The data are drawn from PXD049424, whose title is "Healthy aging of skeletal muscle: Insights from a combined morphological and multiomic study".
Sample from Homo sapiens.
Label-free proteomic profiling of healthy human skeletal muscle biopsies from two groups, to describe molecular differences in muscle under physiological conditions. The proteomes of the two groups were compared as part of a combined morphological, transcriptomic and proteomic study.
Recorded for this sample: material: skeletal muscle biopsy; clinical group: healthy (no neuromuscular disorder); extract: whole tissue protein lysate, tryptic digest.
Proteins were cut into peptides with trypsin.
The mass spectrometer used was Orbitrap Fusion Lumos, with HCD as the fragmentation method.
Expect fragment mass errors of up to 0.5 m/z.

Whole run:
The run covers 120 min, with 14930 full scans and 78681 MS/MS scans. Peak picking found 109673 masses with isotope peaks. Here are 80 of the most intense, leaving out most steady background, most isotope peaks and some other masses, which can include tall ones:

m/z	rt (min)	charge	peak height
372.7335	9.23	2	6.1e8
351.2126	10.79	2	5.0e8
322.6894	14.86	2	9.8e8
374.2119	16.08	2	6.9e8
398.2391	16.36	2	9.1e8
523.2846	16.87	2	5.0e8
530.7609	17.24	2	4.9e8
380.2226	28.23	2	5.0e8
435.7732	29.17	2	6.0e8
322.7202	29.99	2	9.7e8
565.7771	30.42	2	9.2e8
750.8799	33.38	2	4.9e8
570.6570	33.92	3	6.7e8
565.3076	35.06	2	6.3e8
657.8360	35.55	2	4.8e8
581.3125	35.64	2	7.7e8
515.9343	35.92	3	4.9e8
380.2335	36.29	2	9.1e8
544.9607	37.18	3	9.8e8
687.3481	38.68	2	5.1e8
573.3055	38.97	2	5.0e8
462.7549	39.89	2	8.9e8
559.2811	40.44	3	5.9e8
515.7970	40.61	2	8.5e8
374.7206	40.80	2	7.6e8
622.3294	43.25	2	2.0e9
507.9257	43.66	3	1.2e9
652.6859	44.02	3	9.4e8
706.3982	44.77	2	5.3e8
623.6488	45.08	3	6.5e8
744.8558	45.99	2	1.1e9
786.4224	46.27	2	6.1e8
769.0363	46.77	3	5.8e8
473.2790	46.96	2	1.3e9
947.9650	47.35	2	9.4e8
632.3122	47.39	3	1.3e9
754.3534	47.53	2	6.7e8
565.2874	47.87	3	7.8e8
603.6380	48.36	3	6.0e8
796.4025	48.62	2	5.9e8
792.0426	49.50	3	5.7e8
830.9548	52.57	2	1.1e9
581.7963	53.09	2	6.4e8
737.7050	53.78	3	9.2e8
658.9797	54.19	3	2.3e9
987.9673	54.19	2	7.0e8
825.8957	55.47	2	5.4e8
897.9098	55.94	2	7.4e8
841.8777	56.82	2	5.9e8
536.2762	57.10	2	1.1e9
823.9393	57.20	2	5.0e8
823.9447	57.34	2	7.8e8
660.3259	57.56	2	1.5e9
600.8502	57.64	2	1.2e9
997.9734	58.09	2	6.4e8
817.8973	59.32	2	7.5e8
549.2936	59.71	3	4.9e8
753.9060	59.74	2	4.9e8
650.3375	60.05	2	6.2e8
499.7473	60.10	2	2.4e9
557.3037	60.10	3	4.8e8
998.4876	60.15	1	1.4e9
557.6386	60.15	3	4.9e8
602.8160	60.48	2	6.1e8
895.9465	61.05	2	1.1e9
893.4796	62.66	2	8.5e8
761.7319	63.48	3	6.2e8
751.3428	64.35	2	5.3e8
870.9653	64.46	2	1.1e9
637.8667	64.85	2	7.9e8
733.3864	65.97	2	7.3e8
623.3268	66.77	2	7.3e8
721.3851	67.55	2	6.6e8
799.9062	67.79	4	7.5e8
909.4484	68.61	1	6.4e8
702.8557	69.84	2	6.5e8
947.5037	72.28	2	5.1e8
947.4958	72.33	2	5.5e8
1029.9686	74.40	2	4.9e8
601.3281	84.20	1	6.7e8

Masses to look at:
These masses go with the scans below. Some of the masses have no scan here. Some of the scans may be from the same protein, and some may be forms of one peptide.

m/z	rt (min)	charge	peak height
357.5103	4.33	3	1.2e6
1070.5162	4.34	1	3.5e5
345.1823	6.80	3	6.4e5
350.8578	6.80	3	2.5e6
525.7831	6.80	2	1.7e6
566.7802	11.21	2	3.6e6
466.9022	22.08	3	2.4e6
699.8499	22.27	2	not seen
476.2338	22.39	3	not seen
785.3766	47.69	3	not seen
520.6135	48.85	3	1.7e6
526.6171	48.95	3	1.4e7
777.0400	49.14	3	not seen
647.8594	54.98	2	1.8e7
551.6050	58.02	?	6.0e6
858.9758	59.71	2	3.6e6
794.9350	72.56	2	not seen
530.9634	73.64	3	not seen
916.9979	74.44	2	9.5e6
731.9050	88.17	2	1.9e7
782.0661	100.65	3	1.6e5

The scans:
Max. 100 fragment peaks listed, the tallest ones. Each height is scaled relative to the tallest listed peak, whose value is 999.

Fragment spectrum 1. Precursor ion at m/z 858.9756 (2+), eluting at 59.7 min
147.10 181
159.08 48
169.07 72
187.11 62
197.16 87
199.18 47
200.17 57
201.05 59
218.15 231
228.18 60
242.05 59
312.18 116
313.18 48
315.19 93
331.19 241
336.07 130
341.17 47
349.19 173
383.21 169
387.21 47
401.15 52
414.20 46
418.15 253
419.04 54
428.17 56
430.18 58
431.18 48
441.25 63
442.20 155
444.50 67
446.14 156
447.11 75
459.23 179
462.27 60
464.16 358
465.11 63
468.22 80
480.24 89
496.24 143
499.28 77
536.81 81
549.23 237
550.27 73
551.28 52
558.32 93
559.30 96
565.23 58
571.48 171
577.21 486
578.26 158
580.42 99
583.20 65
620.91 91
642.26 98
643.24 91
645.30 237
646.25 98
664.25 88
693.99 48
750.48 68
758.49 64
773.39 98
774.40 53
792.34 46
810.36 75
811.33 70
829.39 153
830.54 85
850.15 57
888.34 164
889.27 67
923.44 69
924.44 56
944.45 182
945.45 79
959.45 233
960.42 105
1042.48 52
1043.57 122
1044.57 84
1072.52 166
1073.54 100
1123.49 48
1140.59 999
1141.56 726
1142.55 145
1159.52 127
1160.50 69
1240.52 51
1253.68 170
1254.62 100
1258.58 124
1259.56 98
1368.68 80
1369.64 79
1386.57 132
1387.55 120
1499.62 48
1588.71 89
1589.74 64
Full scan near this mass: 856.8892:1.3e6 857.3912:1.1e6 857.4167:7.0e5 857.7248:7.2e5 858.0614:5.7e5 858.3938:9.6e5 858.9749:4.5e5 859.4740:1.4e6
Proposed sequence: KGYDLPVDAISVQLAK, 0.99
Protein: Nebulin (NEB, P20929)
Labelled peaks: 147.10 y1; 218.15 y2; 331.19 y3; 459.23 y4; 558.32 y5; 645.30 y6; 758.49 y7; 829.39 y8; 944.45 y9; 1043.57 y10; 1140.59 y11; 1253.68 y12; 1588.71 y15; 349.19 b3; 464.16 b4; 577.21 b5; 773.39 b7; 888.34 b8; 959.45 b9; 480.24 b9^2; 1072.52 b10; 536.81 b10^2; 1159.52 b11; 580.42 b11^2; 1258.58 b12; 1386.57 b13; 1499.62 b14; 200.17 y2-H2O; 201.05 y2-NH3; 441.25 y4-H2O; 442.20 y4-NH3; 1123.49 y11-NH3; 169.07 b2-NH3; 446.14 b4-H2O; 559.30 b5-H2O; 1240.52 b12-H2O; 549.23 a5; 1368.68 y13 or b13-H2O; 465.11 b4 isotope; 578.26 b5 isotope; 774.40 b7 isotope; 830.54 y8 isotope; 889.27 b8 isotope; 945.45 y9 isotope; 960.42 b9 isotope; 1044.57 y10 isotope; 1073.54 b10 isotope; 1141.56 y11 isotope; 1160.50 b11 isotope; 1254.62 y12 isotope; 1259.56 b12 isotope; 1387.55 b13 isotope; 1589.74 y15 isotope

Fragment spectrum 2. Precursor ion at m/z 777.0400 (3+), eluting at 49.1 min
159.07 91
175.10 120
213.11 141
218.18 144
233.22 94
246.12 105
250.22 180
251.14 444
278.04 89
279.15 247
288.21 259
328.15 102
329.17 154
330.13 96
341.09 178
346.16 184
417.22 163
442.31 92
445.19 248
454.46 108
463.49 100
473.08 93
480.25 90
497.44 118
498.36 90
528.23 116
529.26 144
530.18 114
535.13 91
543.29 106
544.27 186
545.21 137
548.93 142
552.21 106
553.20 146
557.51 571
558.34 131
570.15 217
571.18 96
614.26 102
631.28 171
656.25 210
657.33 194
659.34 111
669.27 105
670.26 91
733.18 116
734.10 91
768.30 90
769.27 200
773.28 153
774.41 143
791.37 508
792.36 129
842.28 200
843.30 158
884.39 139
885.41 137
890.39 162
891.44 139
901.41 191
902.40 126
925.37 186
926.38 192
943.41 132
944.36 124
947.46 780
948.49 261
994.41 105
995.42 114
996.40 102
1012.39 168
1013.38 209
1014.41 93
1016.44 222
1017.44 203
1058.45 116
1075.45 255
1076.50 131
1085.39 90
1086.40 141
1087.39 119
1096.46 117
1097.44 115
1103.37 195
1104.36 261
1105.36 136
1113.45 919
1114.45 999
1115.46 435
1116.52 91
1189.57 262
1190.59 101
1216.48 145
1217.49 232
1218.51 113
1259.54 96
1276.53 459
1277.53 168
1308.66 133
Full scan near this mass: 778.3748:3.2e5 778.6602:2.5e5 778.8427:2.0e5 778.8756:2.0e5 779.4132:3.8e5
Proposed sequence: NYLHQWTC(+57.02)LPDQNDVVQAK, 0.99
Protein: Nebulin (NEB, P20929)
Labelled peaks: 218.18 y2; 346.16 y3; 445.19 y4; 544.27 y5; 659.34 y6; 773.28 y7; 901.41 y8; 1016.44 y9; 1113.45 y10; 557.51 y10^2; 614.26 y11^2; 278.04 b2; 528.23 b4; 656.25 b5; 842.28 b6; 943.41 b7; 1103.37 b8; 552.21 b8^2; 1216.48 b9; 328.15 y3-H2O; 925.37 b7-H2O; 926.38 b7-NH3; 1085.39 b8-H2O; 1086.40 b8-NH3; 884.39 y8-NH3 or b14-H2O^2; 159.07 imm W; 902.40 y8 isotope; 1087.39 b8-NH3 isotope

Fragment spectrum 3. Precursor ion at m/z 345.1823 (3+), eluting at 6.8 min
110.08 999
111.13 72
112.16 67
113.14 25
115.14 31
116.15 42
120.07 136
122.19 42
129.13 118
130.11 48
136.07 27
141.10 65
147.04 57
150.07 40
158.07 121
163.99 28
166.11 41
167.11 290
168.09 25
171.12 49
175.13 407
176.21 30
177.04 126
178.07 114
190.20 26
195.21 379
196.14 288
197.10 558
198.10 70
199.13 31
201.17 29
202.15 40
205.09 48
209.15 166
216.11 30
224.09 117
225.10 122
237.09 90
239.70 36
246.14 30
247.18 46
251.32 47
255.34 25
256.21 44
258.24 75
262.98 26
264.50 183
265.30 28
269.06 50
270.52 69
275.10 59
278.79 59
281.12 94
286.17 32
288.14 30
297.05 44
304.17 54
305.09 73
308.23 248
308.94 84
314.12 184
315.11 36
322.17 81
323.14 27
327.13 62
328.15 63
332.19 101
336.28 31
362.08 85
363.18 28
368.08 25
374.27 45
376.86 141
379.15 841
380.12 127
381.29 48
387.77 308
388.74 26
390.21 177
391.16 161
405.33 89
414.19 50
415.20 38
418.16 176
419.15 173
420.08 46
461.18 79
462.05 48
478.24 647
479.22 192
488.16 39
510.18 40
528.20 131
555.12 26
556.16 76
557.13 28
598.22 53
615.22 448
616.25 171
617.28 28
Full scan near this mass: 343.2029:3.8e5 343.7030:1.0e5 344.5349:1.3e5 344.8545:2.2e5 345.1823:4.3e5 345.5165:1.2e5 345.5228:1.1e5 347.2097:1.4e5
Proposed sequence: (-17.03)-QLGHHVGFR, 0.99
Protein: Nebulin (NEB, P20929)
Labelled peaks: 175.13 y1; 322.17 y2; 379.15 y3; 478.24 y4; 615.22 y5; 376.86 y6^2; 405.33 y7^2; 225.10 b2; 556.16 b5; 158.07 y1-NH3; 197.10 a2; 308.23 y5^2 or y8^3; 110.08 imm H; 120.07 imm F; 380.12 y3 isotope; 479.22 y4 isotope; 557.13 b5 isotope; 616.25 y5 isotope

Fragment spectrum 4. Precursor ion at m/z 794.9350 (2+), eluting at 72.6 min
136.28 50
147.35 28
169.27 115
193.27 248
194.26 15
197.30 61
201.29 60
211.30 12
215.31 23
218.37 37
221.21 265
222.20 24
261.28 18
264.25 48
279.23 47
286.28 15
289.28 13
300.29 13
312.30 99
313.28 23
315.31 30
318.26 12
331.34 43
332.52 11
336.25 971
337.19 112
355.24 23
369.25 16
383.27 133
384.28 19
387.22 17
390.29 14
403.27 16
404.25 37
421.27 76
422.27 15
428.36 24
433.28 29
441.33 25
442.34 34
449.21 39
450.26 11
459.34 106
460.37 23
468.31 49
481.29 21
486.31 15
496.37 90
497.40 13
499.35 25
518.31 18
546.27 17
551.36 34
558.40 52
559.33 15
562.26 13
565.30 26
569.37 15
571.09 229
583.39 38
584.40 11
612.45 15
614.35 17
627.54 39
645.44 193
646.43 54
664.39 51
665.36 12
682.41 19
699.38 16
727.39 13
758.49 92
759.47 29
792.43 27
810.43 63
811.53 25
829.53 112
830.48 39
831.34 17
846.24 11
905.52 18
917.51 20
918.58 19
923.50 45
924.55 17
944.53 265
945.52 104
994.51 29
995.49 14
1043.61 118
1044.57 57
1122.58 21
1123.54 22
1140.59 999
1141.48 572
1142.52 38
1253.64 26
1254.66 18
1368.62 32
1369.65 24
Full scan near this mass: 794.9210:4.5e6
Relative to scan 1, this peptide measures about 128.08 Da lighter. Recurring here: scan 1's y3, y4, y5, y7, y8, y10 and y11. Shifted by that mass: that scan's b3 to 221.21 (b2 here), b4 to 336.25 (b3 here), b5 to 449.21 (b4 here).
Proposed sequence: GYDLPVDAISVQLAK, 0.99
Protein: Nebulin (NEB, P20929)
Labelled peaks: 331.34 y3; 459.34 y4; 558.40 y5; 758.49 y7; 829.53 y8; 1043.61 y10; 1140.59 y11; 571.09 y11^2; 221.21 b2; 336.25 b3; 449.21 b4; 441.33 y4-H2O; 442.34 y4-NH3; 193.27 a2; 421.27 a4; 645.44 y6 or b6; 944.53 y9 or b9; 450.26 b4 isotope; 460.37 y4 isotope; 559.33 y5 isotope; 759.47 y7 isotope; 830.48 y8 isotope; 1044.57 y10 isotope; 1141.48 y11 isotope

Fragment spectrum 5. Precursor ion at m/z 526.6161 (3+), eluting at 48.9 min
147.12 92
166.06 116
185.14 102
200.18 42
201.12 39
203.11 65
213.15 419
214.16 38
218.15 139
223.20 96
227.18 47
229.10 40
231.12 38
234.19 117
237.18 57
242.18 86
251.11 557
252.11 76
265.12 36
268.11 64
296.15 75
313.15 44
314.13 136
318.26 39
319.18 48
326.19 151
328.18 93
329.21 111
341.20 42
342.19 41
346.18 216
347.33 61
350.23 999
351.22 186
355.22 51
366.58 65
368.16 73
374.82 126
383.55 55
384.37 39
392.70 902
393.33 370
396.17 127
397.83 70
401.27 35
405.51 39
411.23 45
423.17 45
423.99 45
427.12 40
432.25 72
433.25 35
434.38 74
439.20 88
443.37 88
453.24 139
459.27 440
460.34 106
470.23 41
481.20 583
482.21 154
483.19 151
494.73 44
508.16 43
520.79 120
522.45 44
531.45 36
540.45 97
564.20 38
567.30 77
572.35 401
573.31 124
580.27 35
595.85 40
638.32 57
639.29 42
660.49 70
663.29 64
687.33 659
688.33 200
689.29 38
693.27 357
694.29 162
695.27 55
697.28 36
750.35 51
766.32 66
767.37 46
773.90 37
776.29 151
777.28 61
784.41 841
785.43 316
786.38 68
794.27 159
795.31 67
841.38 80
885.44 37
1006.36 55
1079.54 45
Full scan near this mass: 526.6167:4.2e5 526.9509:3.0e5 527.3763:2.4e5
Proposed sequence: IHVMPDTPDILQAK, 0.99
Protein: Nebulin (NEB, P20929)
Labelled peaks: 147.12 y1; 218.15 y2; 346.18 y3; 459.27 y4; 572.35 y5; 687.33 y6; 784.41 y7; 392.70 y7^2; 885.44 y8; 443.37 y8^2; 251.11 b2; 350.23 b3; 481.20 b4; 693.27 b6; 794.27 b7; 1006.36 b9; 328.18 y3-H2O; 329.21 y3-NH3; 540.45 y10-H2O^2; 776.29 b7-H2O; 223.20 a2; 453.24 a4; 520.79 precursor-H2O^3; 351.22 b3 isotope; 460.34 y4 isotope; 482.21 b4 isotope; 573.31 y5 isotope; 688.33 y6 isotope; 694.29 b6 isotope; 777.28 b7-H2O isotope; 785.43 y7 isotope; 795.31 b7 isotope

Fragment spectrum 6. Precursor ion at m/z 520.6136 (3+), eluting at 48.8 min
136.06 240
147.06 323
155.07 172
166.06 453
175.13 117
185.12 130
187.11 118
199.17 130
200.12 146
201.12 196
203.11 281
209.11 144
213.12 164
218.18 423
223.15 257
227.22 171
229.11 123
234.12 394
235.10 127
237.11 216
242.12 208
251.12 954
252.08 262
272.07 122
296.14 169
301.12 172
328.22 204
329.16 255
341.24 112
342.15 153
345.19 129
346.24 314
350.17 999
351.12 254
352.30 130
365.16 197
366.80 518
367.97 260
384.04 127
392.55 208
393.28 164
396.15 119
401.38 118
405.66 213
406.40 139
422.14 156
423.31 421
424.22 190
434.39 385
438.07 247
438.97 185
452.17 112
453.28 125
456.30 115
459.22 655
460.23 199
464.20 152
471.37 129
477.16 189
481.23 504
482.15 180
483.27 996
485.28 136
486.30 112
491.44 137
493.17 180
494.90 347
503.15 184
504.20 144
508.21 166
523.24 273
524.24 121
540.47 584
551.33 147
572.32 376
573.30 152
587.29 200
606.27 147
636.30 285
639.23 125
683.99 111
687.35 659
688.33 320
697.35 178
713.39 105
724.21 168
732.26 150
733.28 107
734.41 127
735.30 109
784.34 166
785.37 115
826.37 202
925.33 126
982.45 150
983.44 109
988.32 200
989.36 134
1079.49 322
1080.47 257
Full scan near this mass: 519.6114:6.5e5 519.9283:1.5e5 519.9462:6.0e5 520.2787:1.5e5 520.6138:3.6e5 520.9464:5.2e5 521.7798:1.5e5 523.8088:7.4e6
Relative to scan 5, the neutral mass is about 18.01 Da lighter. Recurring here: that scan's b4, y1, y2, y3, y4, y5, y6 and y7. Moved by the same mass, divided by the ion's charge: scan 5's b9 to 988.32, y8^2 to 434.39.
Proposed sequence: IHVMPDT(-18.01)PDILQAK, 0.55; alternatively IHVMPD(-18.01)TPDILQAK, 0.35
Protein: Nebulin (NEB, P20929)
Labelled peaks, assuming the first: 147.06 y1; 218.18 y2; 346.24 y3; 459.22 y4; 572.32 y5; 687.35 y6; 784.34 y7; 434.39 y8^2; 982.45 y9; 1079.49 y10; 540.47 y10^2; 251.12 b2; 350.17 b3; 481.23 b4; 988.32 b9; 494.90 b9^2; 551.33 b10^2; 200.12 y2-H2O; 201.12 y2-NH3; 329.16 y3-NH3; 223.15 a2; 351.12 b3 isotope; 460.23 y4 isotope; 482.15 b4 isotope; 573.30 y5 isotope; 688.33 y6 isotope; 983.44 y9 isotope; 989.36 b9 isotope; 1080.47 y10 isotope

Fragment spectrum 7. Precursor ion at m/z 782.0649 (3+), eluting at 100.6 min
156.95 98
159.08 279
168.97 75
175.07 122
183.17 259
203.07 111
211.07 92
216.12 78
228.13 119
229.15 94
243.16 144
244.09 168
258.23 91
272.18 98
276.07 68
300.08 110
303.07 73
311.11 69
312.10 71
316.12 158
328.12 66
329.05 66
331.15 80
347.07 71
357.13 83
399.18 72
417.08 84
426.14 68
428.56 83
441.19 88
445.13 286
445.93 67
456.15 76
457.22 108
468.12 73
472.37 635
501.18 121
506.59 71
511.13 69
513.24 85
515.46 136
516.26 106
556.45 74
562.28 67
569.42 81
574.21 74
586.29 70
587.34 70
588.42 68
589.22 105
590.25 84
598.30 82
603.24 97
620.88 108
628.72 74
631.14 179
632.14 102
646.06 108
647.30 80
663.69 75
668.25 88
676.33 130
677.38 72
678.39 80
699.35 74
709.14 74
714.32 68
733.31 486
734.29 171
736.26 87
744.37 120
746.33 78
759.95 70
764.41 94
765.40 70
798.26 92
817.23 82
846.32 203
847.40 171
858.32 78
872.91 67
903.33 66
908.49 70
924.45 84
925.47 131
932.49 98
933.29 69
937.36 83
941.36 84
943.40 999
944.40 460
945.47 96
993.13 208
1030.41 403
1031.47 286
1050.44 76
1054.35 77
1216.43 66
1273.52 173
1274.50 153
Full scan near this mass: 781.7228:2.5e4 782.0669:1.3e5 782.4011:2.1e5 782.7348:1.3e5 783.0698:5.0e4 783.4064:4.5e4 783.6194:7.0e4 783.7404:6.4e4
Proposed sequence: SDLEWLRGIGWSPLGSLEAEK as its M+1 isotope, 0.90
Protein: Nebulin (NEB, P20929)
Labelled peaks: 276.07 y2; 347.07 y3; 589.22 y5; 676.33 y6; 733.31 y7; 846.32 y8; 943.40 y9; 472.37 y9^2; 1030.41 y10; 1216.43 y11; 1273.52 y12; 203.07 b2; 316.12 b3; 445.13 b4; 631.14 b5; 744.37 b6; 175.07 a2; 417.08 a4; 603.24 a5; 925.47 y9-H2O or b17-H2O^2; 159.08 imm W; 677.38 y6 isotope; 734.29 y7 isotope; 944.40 y9 isotope; 1031.47 y10 isotope; 1274.50 y12 isotope

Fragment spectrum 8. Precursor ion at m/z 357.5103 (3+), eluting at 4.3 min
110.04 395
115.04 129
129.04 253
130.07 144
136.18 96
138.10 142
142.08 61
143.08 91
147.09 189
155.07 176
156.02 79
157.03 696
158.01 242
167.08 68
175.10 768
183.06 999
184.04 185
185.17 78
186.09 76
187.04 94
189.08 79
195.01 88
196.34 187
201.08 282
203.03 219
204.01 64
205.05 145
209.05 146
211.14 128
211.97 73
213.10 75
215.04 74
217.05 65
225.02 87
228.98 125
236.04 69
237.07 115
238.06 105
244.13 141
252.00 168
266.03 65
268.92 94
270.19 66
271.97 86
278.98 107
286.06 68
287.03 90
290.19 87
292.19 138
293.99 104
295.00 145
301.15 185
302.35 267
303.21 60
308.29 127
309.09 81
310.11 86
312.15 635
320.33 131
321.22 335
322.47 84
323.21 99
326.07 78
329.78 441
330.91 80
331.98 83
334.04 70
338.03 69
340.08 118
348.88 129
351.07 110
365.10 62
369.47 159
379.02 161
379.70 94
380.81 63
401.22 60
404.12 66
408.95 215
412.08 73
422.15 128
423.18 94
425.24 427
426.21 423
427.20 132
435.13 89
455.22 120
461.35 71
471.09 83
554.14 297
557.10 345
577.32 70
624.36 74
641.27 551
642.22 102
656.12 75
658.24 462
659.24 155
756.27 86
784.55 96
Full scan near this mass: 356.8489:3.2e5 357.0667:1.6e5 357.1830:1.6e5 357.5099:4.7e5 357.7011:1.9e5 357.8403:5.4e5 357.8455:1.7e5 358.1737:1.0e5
Proposed sequence: NNAITMNHR, 0.98
Protein: Nebulin (NEB, P20929)
Labelled peaks: 175.10 y1; 312.15 y2; 426.21 y3; 557.10 y4; 658.24 y5; 329.78 y5^2; 228.98 b2; 323.21 b6^2; 201.08 a2; 157.03 y1-H2O or y2^2; 110.04 imm H; 427.20 y3 isotope; 659.24 y5 isotope

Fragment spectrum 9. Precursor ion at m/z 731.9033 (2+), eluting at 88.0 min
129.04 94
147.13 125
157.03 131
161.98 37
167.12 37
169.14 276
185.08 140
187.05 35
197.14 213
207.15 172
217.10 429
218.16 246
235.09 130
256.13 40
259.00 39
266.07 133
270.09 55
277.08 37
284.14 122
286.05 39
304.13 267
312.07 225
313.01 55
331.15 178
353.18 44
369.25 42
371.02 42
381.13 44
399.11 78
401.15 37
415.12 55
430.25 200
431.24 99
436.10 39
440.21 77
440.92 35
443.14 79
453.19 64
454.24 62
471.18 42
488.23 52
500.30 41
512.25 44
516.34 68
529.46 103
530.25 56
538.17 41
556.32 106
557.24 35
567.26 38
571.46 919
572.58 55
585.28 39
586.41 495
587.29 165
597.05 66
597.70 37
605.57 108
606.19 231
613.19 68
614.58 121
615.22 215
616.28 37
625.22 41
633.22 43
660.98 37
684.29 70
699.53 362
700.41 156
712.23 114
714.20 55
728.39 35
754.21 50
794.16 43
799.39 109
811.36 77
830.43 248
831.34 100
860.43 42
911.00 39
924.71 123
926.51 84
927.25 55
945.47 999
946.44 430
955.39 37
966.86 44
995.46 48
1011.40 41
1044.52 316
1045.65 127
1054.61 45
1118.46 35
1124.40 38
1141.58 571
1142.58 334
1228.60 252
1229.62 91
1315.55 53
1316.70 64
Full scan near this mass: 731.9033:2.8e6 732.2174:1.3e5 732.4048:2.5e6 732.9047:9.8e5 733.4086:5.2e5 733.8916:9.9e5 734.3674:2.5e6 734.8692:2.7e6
Proposed sequence: FSSPVDMLGVVLAK, 0.99
Protein: Nebulin (NEB, P20929)
Labelled peaks: 147.13 y1; 331.15 y3; 430.25 y4; 529.46 y5; 586.41 y6; 699.53 y7; 830.43 y8; 945.47 y9; 1044.52 y10; 1141.58 y11; 571.46 y11^2; 1228.60 y12; 235.09 b2; 633.22 b6; 1316.70 b13; 129.04 y1-H2O; 512.25 y5-NH3; 217.10 b2-H2O; 304.13 b3-H2O; 401.15 b4-H2O; 500.30 b5-H2O; 615.22 b6-H2O; 207.15 a2; 587.29 y6 isotope; 616.28 b6-H2O isotope; 700.41 y7 isotope; 831.34 y8 isotope; 946.44 y9 isotope; 1045.65 y10 isotope; 1142.58 y11 isotope; 1229.62 y12 isotope

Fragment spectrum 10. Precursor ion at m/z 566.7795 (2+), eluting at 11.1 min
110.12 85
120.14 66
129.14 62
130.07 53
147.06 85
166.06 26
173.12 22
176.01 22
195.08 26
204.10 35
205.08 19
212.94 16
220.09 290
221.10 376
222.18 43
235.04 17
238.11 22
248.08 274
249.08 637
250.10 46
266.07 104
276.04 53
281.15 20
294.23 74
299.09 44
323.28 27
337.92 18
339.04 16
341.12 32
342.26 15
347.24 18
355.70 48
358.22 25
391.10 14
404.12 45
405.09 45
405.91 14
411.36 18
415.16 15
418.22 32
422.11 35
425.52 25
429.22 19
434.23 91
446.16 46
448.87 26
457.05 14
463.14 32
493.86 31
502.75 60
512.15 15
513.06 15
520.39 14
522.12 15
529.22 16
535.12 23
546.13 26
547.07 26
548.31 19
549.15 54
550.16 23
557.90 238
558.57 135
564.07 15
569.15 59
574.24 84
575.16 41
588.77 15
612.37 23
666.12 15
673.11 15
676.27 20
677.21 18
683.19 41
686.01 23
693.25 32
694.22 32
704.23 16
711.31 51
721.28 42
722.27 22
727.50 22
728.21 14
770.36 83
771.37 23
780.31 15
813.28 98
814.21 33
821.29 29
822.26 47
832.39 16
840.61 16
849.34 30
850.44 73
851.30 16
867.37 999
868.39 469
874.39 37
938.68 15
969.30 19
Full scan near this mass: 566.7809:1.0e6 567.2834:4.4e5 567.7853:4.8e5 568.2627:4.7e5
Proposed sequence: QHPSNFQFK, 0.99
Protein: Nebulin (NEB, P20929)
Labelled peaks: 147.06 y1; 294.23 y2; 770.36 y6; 867.37 y7; 434.23 y7^2; 502.75 y8^2; 266.07 b2; 711.31 b6; 129.14 y1-H2O; 849.34 y7-H2O; 850.44 y7-NH3; 248.08 b2-H2O; 249.08 b2-NH3; 546.13 b5-H2O; 693.25 b6-H2O; 821.29 b7-H2O; 822.26 b7-NH3; 238.11 a2; 557.90 precursor-H2O^2; 558.57 precursor-NH3^2; 110.12 imm H; 120.14 imm F; 771.37 y6 isotope; 851.30 y7-NH3 isotope; 868.39 y7 isotope

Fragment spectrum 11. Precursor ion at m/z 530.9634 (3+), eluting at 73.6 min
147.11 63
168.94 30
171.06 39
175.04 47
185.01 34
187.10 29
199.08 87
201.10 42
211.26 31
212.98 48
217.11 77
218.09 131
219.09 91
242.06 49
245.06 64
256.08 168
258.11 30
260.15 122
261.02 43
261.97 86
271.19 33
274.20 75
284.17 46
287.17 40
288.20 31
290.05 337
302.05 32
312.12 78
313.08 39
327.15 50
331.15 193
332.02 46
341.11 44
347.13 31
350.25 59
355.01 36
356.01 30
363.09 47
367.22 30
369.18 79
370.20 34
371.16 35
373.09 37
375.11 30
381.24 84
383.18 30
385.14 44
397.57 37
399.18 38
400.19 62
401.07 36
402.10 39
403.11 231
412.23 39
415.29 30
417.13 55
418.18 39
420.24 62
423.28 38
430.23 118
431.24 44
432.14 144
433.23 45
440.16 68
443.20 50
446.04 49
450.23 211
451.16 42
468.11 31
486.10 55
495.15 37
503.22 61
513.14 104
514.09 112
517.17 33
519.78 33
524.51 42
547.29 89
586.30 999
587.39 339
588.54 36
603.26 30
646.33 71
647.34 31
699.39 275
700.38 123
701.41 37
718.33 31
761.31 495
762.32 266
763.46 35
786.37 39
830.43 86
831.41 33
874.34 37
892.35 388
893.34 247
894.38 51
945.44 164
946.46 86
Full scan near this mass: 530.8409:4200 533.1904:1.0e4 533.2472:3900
Against scan 9, the neutral mass is about 128.08 Da heavier. Recurring here: scan 9's y1, y3, y4, y6, y7, y8 and y9. Shifted by that mass: that scan's b2 to 363.09 (b3 here), b6 to 761.31 (b7 here).
Proposed sequence: KFSSPVDMLGVVLAK, 0.90
Protein: Nebulin (NEB, P20929)
Labelled peaks: 147.11 y1; 218.09 y2; 331.15 y3; 430.23 y4; 586.30 y6; 699.39 y7; 830.43 y8; 945.44 y9; 363.09 b3; 450.23 b4; 547.29 b5; 646.33 b6; 761.31 b7; 381.24 b7^2; 892.35 b8; 412.23 y4-H2O; 258.11 b2-H2O; 432.14 b4-H2O; 431.24 y4 isotope; 451.16 b4 isotope; 587.39 y6 isotope; 647.34 b6 isotope; 700.38 y7 isotope; 762.32 b7 isotope; 831.41 y8 isotope; 893.34 b8 isotope; 946.46 y9 isotope

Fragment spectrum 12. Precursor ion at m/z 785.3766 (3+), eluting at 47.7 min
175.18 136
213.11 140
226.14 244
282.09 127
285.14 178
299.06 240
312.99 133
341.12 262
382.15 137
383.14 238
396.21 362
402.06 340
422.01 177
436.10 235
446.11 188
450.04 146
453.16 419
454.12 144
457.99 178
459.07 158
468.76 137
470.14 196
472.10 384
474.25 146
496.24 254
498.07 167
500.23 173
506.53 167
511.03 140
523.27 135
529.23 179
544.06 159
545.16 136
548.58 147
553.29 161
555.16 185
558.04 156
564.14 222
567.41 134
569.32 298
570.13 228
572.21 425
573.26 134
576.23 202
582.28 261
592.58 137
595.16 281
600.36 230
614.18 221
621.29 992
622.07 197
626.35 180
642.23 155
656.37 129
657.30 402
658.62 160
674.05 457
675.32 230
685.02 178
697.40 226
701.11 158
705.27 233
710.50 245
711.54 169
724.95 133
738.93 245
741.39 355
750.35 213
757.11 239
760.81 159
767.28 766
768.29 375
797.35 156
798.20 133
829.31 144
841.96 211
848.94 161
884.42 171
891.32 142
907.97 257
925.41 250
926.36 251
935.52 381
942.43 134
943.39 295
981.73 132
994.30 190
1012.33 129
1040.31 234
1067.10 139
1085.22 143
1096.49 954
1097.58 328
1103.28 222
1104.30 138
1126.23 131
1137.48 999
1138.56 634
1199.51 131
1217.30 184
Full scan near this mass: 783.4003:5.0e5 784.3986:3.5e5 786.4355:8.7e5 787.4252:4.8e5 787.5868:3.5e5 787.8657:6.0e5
Proposed sequence: NYLHQWTC(+57.02)LPDQSDVIHAR as its M+1 isotope, 0.75; alternatively NYLHEWTC(+57.02)LPDQSDVIHAR, 0.15; alternatively N(+0.98)YLHQWTC(+57.02)LPDQSDVIHAR, 0.05
Protein: Nebulin (NEB, P20929), if the peptide is right
Labelled peaks, assuming the first: 175.18 y1; 383.14 y3; 496.24 y4; 797.35 y7; 925.41 y8; 1137.48 y10; 569.32 y10^2; 943.39 b7; 472.10 b7^2; 657.30 b10^2; 926.36 b7-NH3; 500.23 a4; 1138.56 y10 isotope

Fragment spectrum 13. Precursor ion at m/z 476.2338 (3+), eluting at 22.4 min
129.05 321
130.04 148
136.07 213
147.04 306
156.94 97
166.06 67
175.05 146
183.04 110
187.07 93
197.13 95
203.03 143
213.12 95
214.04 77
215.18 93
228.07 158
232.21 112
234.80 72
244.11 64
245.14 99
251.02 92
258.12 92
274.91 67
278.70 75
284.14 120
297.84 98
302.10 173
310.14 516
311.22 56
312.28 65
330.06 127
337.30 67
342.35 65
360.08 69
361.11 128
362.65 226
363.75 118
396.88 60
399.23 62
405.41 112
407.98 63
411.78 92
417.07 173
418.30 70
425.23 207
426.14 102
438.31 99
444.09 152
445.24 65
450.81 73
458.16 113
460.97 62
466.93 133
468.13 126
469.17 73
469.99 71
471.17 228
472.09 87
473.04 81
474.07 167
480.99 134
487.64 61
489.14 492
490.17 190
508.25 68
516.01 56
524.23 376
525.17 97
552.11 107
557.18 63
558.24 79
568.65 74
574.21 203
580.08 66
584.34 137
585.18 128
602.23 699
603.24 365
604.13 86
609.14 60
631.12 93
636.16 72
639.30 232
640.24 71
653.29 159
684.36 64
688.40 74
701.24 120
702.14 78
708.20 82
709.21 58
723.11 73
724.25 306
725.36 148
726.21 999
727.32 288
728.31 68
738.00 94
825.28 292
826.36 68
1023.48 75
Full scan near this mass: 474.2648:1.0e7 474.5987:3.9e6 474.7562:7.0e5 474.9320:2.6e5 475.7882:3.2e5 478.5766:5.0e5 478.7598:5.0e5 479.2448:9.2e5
Proposed sequence: KCQELVSDVDYK, 0.99
Protein: Nebulin (NEB, P20929)
Labelled peaks: 147.04 y1; 310.14 y2; 425.23 y3; 213.12 y3^2; 524.23 y4; 639.30 y5; 726.21 y6; 825.28 y7; 360.08 b3; 489.14 b4; 245.14 b4^2; 602.23 b5; 701.24 b6; 129.05 y1-H2O; 471.17 b4-H2O; 574.21 a5; 136.07 imm Y; 490.17 b4 isotope; 525.17 y4 isotope; 603.24 b5 isotope; 640.24 y5 isotope; 727.32 y6 isotope; 826.36 y7 isotope

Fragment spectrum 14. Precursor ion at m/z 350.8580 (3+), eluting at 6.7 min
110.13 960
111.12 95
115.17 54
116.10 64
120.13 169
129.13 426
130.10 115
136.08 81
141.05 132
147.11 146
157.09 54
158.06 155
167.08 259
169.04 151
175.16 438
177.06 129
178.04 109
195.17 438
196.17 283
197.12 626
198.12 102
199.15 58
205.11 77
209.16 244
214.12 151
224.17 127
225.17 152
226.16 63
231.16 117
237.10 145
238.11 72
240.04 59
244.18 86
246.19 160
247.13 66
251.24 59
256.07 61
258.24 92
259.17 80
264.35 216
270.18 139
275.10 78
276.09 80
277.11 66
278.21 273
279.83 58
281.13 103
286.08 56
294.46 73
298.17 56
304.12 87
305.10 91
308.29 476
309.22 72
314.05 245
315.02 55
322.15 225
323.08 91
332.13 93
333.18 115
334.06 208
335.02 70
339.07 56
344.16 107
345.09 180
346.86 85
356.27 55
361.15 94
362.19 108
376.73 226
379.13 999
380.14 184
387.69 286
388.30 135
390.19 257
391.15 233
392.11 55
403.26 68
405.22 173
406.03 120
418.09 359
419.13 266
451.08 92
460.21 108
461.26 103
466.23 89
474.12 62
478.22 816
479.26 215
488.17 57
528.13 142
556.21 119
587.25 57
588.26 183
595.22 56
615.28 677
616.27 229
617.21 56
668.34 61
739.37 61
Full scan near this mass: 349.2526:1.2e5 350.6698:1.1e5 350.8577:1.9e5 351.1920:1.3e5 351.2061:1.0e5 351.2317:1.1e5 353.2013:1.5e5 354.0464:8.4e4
Relative to scan 3, this peptide measures about 17.03 Da heavier. Shared peaks include that scan's y1, y2, y3, y4, y5, y6^2 and y7^2.
Proposed sequence: QLGHHVGFR, 0.99
Protein: Nebulin (NEB, P20929)
Labelled peaks: 175.16 y1; 322.15 y2; 379.13 y3; 478.22 y4; 615.28 y5; 308.29 y5^2; 376.73 y6^2; 405.22 y7^2; 157.09 y1-H2O; 158.06 y1-NH3; 304.12 y2-H2O; 305.10 y2-NH3; 361.15 y3-H2O; 362.19 y3-NH3; 281.13 b3-H2O; 214.12 a2; 110.13 imm H; 120.13 imm F; 380.14 y3 isotope; 479.26 y4 isotope; 616.27 y5 isotope

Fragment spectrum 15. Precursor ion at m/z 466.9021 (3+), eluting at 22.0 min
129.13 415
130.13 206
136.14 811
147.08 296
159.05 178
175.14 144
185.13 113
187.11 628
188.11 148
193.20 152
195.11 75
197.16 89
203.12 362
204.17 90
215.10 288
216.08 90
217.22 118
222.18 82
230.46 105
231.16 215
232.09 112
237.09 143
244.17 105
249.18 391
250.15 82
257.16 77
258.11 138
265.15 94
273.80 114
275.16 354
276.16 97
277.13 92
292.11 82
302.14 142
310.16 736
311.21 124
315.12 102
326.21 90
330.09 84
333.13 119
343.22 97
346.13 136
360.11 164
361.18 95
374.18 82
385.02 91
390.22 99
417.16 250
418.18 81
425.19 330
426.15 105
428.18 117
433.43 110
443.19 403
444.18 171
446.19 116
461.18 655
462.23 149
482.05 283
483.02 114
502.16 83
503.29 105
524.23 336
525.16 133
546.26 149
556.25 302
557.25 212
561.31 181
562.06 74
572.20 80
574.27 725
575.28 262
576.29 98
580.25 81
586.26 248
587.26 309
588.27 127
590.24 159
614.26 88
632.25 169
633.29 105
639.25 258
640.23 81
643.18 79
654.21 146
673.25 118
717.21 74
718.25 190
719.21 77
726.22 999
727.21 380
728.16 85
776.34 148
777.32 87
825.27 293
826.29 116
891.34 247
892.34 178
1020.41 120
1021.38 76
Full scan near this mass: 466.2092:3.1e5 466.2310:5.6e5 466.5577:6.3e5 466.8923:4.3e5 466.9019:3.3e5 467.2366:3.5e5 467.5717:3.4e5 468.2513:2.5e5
Proposed sequence: KCQTLVSDVDYK, 0.99
Protein: Nebulin (NEB, P20929)
Labelled peaks: 147.08 y1; 310.16 y2; 425.19 y3; 524.23 y4; 639.25 y5; 726.22 y6; 825.27 y7; 360.11 b3; 231.16 b4^2; 574.27 b5; 673.25 b6; 129.13 y1-H2O; 292.11 y2-H2O; 215.10 b2-NH3; 443.19 b4-H2O; 556.25 b5-H2O; 136.14 imm Y; 426.15 y3 isotope; 525.16 y4 isotope; 575.28 b5 isotope; 640.23 y5 isotope; 727.21 y6 isotope; 826.29 y7 isotope

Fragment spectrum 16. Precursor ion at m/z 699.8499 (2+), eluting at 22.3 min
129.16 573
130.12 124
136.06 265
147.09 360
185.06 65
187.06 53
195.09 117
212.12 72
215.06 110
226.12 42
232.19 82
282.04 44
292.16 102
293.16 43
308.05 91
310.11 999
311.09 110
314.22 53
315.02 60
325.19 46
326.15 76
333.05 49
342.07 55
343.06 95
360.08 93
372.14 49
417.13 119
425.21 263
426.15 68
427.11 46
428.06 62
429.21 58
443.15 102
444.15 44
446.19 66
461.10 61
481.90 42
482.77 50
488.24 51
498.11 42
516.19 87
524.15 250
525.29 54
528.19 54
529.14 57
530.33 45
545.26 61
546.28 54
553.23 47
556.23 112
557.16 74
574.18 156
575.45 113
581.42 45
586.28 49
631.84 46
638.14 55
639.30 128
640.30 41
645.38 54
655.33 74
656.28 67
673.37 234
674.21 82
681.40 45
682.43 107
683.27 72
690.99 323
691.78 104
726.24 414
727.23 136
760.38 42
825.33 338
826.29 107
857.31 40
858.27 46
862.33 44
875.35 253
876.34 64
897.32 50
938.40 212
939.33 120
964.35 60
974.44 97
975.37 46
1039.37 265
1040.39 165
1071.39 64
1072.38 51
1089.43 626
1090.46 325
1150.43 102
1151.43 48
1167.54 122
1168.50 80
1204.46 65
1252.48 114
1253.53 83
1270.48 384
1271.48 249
The same neutral mass as scan 15, in a different charge state and at about the same time. Recurring here: that scan's b6, y1, y2, y3, y4, y5, y6 and y7.
Proposed sequence: KCQTLVSDVDYK, 0.99
Protein: Nebulin (NEB, P20929)
Labelled peaks: 147.09 y1; 310.11 y2; 425.21 y3; 524.15 y4; 639.30 y5; 726.24 y6; 825.33 y7; 938.40 y8; 1039.37 y9; 1167.54 y10; 1270.48 y11; 360.08 b3; 461.10 b4; 574.18 b5; 673.37 b6; 760.38 b7; 875.35 b8; 974.44 b9; 1089.43 b10; 1252.48 b11; 129.16 y1-H2O; 292.16 y2-H2O; 1150.43 y10-NH3; 215.06 b2-NH3; 342.07 b3-H2O; 343.06 b3-NH3; 443.15 b4-H2O; 556.23 b5-H2O; 655.33 b6-H2O; 857.31 b8-H2O; 858.27 b8-NH3; 1071.39 b10-H2O; 690.99 precursor-H2O^2; 136.06 imm Y; 426.15 y3 isotope; 525.29 y4 isotope; 640.30 y5 isotope; 674.21 b6 isotope; 727.23 y6 isotope; 826.29 y7 isotope; 876.34 b8 isotope; 939.33 y8 isotope; 975.37 b9 isotope; 1040.39 y9 isotope; 1090.46 b10 isotope; 1151.43 y10-NH3 isotope; 1168.50 y10 isotope; 1271.48 y11 isotope

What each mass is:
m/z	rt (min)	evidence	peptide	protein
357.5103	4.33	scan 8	NNAITMNHR	NEB
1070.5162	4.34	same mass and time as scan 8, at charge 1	NNAITMNHR	NEB
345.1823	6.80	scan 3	(-17.03)-QLGHHVGFR	NEB
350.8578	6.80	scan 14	QLGHHVGFR	NEB
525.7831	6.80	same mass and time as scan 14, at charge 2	QLGHHVGFR	NEB
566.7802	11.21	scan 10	QHPSNFQFK	NEB
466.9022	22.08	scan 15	KCQTLVSDVDYK	NEB
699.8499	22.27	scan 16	KCQTLVSDVDYK	NEB
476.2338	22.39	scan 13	KCQELVSDVDYK	NEB
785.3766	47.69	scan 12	NYLHQWTC(+57.02)LPDQSDVIHAR as its M+1 isotope (uncertain)	NEB, if the peptide is right
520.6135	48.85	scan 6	IHVMPDT(-18.01)PDILQAK (site uncertain)	NEB
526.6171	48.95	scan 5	IHVMPDTPDILQAK	NEB
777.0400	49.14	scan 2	NYLHQWTC(+57.02)LPDQNDVVQAK	NEB
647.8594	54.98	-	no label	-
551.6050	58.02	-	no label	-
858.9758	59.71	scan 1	KGYDLPVDAISVQLAK	NEB
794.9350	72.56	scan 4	GYDLPVDAISVQLAK	NEB
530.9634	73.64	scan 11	KFSSPVDMLGVVLAK	NEB
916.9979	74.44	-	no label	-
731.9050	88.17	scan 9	FSSPVDMLGVVLAK	NEB
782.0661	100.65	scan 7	SDLEWLRGIGWSPLGSLEAEK as its M+1 isotope	NEB

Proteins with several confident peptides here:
- Scans 1, 2, 3, 4, 5, 6, 7, 8, 9, 10, 11, 13, 14, 15 and 16: 12 peptides of Nebulin (NEB, P20929). These scans cover residues 2206-2214, 2248-2261, 2282-2297, 2315-2323, 2356-2401, 2414-2434, 2614-2625 and 2713-2721 of its 8525 residues. Scan 12 may belong here too.